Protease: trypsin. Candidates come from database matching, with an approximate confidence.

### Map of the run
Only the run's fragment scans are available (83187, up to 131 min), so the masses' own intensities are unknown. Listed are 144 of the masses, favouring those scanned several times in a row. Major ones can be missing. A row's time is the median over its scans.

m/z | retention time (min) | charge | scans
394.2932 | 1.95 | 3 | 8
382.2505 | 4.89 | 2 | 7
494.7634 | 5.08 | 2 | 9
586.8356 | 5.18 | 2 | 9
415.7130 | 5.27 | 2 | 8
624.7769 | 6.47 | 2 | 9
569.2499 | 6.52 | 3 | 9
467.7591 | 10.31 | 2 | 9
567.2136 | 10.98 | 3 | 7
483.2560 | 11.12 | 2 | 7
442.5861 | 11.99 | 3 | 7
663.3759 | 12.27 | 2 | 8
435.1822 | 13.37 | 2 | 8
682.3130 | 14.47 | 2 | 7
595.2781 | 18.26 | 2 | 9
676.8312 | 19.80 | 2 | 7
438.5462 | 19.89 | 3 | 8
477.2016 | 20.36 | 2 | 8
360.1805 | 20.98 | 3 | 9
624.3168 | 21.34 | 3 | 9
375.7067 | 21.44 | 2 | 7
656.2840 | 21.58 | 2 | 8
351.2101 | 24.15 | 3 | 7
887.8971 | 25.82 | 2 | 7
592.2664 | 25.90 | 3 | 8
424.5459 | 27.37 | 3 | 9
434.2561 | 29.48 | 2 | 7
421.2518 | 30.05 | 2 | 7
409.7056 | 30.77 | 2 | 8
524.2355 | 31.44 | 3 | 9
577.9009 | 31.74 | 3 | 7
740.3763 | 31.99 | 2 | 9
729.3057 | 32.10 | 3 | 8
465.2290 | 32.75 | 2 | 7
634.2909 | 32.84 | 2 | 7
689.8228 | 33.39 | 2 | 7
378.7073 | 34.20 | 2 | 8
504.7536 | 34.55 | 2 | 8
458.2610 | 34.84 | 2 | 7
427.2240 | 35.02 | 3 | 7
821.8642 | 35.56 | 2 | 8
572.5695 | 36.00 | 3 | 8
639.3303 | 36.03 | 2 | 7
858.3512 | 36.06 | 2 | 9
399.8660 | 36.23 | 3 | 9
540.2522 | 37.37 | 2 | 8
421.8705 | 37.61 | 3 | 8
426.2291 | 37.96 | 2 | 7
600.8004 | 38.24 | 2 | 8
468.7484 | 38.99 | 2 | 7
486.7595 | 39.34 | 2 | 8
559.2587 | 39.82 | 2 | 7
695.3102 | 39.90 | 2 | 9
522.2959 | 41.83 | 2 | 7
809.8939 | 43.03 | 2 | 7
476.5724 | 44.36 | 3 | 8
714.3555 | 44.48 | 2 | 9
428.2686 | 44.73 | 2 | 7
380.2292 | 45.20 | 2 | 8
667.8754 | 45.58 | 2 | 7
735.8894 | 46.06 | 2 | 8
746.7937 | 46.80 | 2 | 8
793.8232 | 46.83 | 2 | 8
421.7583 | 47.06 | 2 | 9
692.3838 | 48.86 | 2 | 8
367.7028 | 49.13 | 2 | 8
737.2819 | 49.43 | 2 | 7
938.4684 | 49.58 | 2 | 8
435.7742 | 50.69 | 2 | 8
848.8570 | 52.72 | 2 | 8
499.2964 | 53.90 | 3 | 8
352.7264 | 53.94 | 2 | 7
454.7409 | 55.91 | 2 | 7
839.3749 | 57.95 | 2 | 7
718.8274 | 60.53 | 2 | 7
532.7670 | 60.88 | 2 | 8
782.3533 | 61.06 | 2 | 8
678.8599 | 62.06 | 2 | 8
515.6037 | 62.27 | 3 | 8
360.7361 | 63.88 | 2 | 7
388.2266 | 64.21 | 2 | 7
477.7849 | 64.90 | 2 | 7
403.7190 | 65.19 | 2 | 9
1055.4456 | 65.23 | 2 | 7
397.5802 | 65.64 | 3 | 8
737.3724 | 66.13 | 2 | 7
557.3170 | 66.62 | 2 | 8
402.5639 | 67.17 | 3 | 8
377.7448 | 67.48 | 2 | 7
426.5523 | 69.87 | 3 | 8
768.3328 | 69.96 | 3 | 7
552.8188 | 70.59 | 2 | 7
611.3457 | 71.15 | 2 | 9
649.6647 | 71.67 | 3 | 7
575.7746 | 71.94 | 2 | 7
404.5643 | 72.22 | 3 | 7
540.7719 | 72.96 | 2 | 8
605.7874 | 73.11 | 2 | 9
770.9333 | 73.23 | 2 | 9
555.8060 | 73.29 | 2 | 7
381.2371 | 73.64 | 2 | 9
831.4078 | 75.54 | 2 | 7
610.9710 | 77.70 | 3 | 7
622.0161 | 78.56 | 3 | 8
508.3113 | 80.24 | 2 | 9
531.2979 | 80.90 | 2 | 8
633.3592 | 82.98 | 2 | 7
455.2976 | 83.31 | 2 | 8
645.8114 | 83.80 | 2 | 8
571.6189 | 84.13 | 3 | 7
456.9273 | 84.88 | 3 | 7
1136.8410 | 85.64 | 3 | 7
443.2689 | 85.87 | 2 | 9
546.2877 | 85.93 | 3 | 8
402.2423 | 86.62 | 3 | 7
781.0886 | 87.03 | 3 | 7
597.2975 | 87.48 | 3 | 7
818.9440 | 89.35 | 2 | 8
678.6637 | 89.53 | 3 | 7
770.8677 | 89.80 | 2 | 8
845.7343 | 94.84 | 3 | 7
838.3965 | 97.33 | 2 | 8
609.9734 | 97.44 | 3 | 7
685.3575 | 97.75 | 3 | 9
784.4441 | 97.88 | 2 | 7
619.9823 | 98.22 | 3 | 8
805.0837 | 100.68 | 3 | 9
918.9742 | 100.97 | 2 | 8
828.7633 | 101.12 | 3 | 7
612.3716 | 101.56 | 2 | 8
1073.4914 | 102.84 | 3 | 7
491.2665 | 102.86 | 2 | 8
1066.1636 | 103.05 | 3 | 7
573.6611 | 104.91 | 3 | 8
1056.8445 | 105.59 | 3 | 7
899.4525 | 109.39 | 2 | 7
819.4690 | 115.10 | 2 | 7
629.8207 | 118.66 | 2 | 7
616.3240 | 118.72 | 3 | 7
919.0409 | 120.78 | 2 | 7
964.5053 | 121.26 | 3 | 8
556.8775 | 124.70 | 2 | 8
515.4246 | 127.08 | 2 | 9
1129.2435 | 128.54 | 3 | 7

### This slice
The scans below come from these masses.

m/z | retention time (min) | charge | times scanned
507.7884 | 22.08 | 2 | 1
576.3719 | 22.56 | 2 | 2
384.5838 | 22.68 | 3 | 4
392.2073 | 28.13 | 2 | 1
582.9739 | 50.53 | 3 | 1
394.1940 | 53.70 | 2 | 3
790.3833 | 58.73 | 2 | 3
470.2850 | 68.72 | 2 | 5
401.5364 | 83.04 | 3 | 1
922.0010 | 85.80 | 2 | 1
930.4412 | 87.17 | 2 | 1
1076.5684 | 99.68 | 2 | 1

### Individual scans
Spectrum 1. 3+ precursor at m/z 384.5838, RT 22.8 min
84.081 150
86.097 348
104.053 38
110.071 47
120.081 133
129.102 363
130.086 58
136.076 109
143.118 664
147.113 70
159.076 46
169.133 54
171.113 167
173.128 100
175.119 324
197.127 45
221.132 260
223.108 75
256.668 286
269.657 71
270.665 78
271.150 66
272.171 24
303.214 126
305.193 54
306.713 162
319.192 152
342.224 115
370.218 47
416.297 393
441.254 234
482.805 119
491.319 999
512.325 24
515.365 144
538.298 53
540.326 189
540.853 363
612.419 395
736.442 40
Proposed peptides:
1) AVNRVPVLKR [0.99]
What each peak is:
y1 +R 175.119
y2 +K 303.214
y3 +L 416.297
y4 +V 515.365
y5 +P 612.419
y5(2+) 306.713
y8(2+) +NRV 491.319
y9(2+) +V 540.853
b2 +AV 171.113
b4 +NR 441.254
b4(2+) 221.132
b5 +V 540.326
b5(2+) 270.665
b6(2+) +P 319.192
b7 +V 736.442
y8-17(2+) 482.805
a2 143.118
internal-VP-28 169.133
internal-VP 197.127
internal-NR 271.150
internal-VNR 370.218
K-17 immonium 84.081
L/I immonium 86.097

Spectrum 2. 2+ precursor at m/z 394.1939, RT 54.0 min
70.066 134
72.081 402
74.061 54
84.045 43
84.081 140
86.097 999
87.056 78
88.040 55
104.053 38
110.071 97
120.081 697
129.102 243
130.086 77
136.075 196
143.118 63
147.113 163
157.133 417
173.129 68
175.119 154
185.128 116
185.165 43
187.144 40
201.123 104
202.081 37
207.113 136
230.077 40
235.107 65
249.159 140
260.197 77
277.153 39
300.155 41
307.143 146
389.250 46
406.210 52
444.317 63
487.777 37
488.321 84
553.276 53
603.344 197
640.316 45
Proposed peptides:
1) FSFMAGK [0.75]
2) other [0.25]
What each peak is:
y1 +K 147.113
y4 +MAG 406.210
y5 +F 553.276
y6 +S 640.316
b2 +FS 235.107
y1-18 129.102
y1-17 130.086
a2 207.113
K-17 immonium 84.081
M immonium 104.053
F immonium 120.081

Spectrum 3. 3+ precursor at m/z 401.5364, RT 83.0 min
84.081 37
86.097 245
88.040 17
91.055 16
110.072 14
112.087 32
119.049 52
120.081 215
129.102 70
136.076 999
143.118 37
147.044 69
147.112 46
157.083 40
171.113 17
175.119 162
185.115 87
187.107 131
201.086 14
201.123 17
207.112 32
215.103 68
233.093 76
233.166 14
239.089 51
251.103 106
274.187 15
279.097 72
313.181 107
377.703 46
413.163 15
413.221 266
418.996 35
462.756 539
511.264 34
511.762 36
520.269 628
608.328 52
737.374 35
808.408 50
Proposed peptides:
1) YDVAEFFRR [0.98]
What each peak is:
y1 +R 175.119
y4(2+) +FFR 313.181
y5(2+) +E 377.703
y6(2+) +A 413.221
y7(2+) +V 462.756
y8(2+) +D 520.269
b2 +YD 279.097
y4-17 608.328
y5-17 737.374
y6-17 808.408
y8-18(2+) 511.264
a2 251.103
internal-VA-28 143.118
internal-VA 171.113
internal-DV-28 187.107
internal-AE 201.086
internal-DV 215.103
D immonium 88.040
R-17 immonium 112.087
F immonium 120.081
Y immonium 136.076
y8-18(2+) isotope 511.762

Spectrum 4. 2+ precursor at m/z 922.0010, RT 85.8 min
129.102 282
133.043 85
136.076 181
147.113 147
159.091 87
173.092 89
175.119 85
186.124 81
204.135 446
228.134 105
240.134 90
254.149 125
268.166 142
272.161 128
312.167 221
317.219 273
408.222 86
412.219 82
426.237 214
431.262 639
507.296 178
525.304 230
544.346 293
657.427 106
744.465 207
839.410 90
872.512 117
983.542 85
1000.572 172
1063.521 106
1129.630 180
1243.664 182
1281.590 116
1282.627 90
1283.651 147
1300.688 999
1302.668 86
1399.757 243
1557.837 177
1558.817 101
Proposed peptides:
1) ATIGTVGNEQQSLINLGK [0.99]
What each peak is:
y1 +K 147.113
y2 +G 204.135
y3 +L 317.219
y4 +N 431.262
y5 +I 544.346
y6 +L 657.427
y7 +S 744.465
y9 +QQ 1000.572
y10 +E 1129.630
y11 +N 1243.664
y12 +G 1300.688
y13 +V 1399.757
y15 +GT 1557.837
b2 +AT 173.092
y1-18 129.102
y2-18 186.124
y12-17 1283.651
b3-18 268.166
b5-18 426.237
b6-18 525.304
b13-17 1282.627
internal-IN 228.134
internal-TIG-18 254.149
internal-TIG 272.161

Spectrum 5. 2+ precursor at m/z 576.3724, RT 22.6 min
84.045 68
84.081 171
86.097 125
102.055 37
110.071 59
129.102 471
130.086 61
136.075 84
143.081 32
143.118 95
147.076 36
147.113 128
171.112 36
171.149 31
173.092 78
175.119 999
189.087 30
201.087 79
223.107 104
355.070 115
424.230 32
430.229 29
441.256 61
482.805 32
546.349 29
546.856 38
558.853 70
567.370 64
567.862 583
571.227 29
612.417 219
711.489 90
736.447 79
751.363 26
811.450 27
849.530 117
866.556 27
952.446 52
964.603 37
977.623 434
The same neutral mass as scan 1, at another charge and at about the same time. Recurring here: that scan's b2, b4, b7, y1 and y5.
Proposed peptides:
1) AVNRVPVLKR [0.99]
What each peak is:
y1 +R 175.119
y5 612.417
y6 +V 711.489
b2 +AV 171.112
b4 +NR 441.256
b7 +VPV 736.447
b8 +L 849.530
b9 +K 977.623
y8-17 964.603
y8-17(2+) 482.805
b4-17 424.230
a2 143.118
precursor-18(2+) 567.370
precursor-17(2+) 567.862
K-17 immonium 84.081
L/I immonium 86.097

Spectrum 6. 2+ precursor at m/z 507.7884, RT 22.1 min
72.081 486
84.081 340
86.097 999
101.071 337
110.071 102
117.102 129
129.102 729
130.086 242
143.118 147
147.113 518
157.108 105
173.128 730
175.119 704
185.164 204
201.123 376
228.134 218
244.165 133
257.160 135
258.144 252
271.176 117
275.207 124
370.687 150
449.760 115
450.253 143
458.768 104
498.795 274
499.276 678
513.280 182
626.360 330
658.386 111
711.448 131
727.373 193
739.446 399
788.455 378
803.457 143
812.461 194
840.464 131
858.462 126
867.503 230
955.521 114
Proposed peptides:
1) RAEEVAALR [0.99]
What each peak is:
y1 +R 175.119
y6 658.386
y8 +AE 858.462
b7 727.373
b8 +L 840.464
y1-18 157.108
y2-17 271.176
a8 812.461
precursor-17(2+) 499.276
V immonium 72.081
L/I immonium 86.097

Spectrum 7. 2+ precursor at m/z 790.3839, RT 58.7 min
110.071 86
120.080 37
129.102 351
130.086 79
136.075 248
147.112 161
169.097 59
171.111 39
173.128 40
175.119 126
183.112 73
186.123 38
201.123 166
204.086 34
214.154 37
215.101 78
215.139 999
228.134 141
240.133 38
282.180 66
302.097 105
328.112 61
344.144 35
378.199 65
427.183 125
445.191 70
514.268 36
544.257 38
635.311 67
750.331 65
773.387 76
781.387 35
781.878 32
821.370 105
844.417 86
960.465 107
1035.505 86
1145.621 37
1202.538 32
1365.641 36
Proposed peptides:
1) VDETVADTKNGAYPV via the M+1 peak [0.45]
2) VDETVADTKN[Deamidated]GAYPV [0.35]
3) other [0.20]
The extra dalton could be deamidation or an isotope peak.
What each peak is under the best match:
y2 +PV 215.139
y3 +Y 378.199
y10 1035.505
b2 +VD 215.101
b3 +E 344.144
b4 +T 445.191
b5 +V 544.257
b4-18 427.183
internal-VA 171.111
internal-TV-28 173.128
internal-TV-18 183.112
internal-TV 201.123
Y immonium 136.075

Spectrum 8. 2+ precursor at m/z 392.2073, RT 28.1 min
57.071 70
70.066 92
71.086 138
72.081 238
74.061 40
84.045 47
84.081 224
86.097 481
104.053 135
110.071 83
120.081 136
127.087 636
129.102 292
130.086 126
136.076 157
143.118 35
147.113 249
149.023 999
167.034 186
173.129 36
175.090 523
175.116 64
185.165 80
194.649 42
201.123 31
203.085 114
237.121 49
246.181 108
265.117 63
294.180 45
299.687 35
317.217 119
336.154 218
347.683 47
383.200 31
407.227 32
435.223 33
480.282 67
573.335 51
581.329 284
Proposed peptides:
1) MATYIGK [0.75]
2) other [0.25]
What each peak is:
y1 +K 147.113
y3 +IG 317.217
y4 +Y 480.282
y5 +T 581.329
b2 +MA 203.085
y1-18 129.102
y1-17 130.086
a2 175.090
precursor-18(2+) 383.200
internal-ATY 336.154
internal-TYIG 435.223
T immonium 74.061
K-17 immonium 84.081
L/I immonium 86.097
M immonium 104.053
Y immonium 136.076

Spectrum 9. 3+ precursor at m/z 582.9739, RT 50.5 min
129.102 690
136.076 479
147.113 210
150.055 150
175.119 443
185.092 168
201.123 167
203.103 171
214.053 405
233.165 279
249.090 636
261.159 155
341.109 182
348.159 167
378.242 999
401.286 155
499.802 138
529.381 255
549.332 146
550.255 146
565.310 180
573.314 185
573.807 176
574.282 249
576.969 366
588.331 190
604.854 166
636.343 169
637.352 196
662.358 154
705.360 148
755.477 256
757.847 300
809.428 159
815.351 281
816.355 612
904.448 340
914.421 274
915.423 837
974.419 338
Proposed peptides:
1) EGGDYQVKDPEKLIR [0.99]
What each peak is:
y1 +R 175.119
y3 +LI 401.286
y4 +K 529.381
y6 +PE 755.477
y6(2+) 378.242
y8(2+) +KD 499.802
y9(2+) +V 549.332
y14(2+) 809.428
y10-17(2+) 604.854
b4-18 341.109
b9-18 974.419
precursor-18(3+) 576.969
Y immonium 136.076

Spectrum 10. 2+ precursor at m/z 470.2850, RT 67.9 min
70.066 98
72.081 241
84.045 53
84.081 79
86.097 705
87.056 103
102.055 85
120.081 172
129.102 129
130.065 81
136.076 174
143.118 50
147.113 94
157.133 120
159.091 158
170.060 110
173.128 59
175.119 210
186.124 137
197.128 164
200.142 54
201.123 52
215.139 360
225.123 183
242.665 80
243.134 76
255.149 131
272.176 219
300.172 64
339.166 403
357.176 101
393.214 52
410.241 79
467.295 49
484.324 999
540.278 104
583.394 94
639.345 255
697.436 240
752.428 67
Proposed peptides:
1) ELNVPIVR [0.95]
What each peak is:
y1 +R 175.119
y4 +PIV 484.324
y4(2+) 242.665
y5 +V 583.394
y6 +N 697.436
b2 +EL 243.134
b3 +N 357.176
y4-17 467.295
b2-18 225.123
b3-18 339.166
a1 102.055
a2 215.139
internal-VP 197.128
P immonium 70.066
V immonium 72.081
E-18 immonium 84.045
L/I immonium 86.097
N immonium 87.056

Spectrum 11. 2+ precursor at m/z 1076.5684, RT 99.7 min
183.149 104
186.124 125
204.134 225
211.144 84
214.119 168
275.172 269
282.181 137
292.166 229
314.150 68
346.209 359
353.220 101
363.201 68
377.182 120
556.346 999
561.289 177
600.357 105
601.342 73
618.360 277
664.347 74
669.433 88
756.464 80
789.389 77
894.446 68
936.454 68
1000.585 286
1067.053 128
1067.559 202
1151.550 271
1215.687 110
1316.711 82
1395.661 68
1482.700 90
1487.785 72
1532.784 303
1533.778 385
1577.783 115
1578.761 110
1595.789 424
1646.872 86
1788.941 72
Proposed peptides:
1) NVYKLPC[Carbamidomethyl]VVAIN[Deamidated]AFPTDTK via the M+1 peak [0.55]
2) NVYKLPC[Carbamidomethyl]VVAINAFPTDTK via the M+2 peak [0.10]
3) other [0.35]
The extra dalton could be deamidation or an isotope peak.
What each peak is under the best match:
y5 561.289
y14 1533.778
b2 +NV 214.119
b3 +Y 377.182
b5 +KL 618.360
b16 1788.941
b5-18 600.357
b5-17 601.342
a2 186.124
precursor-18(2+) 1067.053
precursor-17(2+) 1067.559

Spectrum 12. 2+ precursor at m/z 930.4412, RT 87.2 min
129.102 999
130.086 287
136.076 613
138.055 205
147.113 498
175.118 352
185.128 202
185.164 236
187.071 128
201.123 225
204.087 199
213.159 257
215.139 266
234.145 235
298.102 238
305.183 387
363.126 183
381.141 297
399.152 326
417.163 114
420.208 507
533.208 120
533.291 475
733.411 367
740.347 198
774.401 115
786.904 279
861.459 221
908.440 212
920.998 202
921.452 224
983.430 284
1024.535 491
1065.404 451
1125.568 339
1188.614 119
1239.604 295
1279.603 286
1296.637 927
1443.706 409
Proposed peptides:
1) EGETFGNTYQTVIDASK [0.99]
What each peak is:
y1 +K 147.113
y2 +S 234.145
y3 +A 305.183
y4 +D 420.208
y5 +I 533.291
y7 +TV 733.411
y8 +Q 861.459
y9 +Y 1024.535
y10 +T 1125.568
y11 +N 1239.604
y12 +G 1296.637
y13 +F 1443.706
b2 +EG 187.071
b4 +ET 417.163
y1-18 129.102
y1-17 130.086
y12-17 1279.603
b3-18 298.102
b4-18 399.152
internal-VI-28 185.164
internal-TV 201.123
internal-VI 213.159
Y immonium 136.076

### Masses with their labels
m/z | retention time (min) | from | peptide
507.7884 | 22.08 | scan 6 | RAEEVAALR
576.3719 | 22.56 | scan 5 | AVNRVPVLKR
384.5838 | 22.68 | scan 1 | AVNRVPVLKR
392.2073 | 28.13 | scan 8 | MATYIGK (uncertain)
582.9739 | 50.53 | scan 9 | EGGDYQVKDPEKLIR
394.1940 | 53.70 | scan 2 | FSFMAGK (uncertain)
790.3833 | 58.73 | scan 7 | VDETVADTKNGAYPV via the M+1 peak (uncertain)
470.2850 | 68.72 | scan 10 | ELNVPIVR
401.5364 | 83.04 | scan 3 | YDVAEFFRR
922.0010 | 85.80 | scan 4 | ATIGTVGNEQQSLINLGK
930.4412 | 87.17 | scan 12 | EGETFGNTYQTVIDASK
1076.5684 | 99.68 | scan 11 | NVYKLPC[Carbamidomethyl]VVAIN[Deamidated]AFPTDTK via the M+1 peak (uncertain)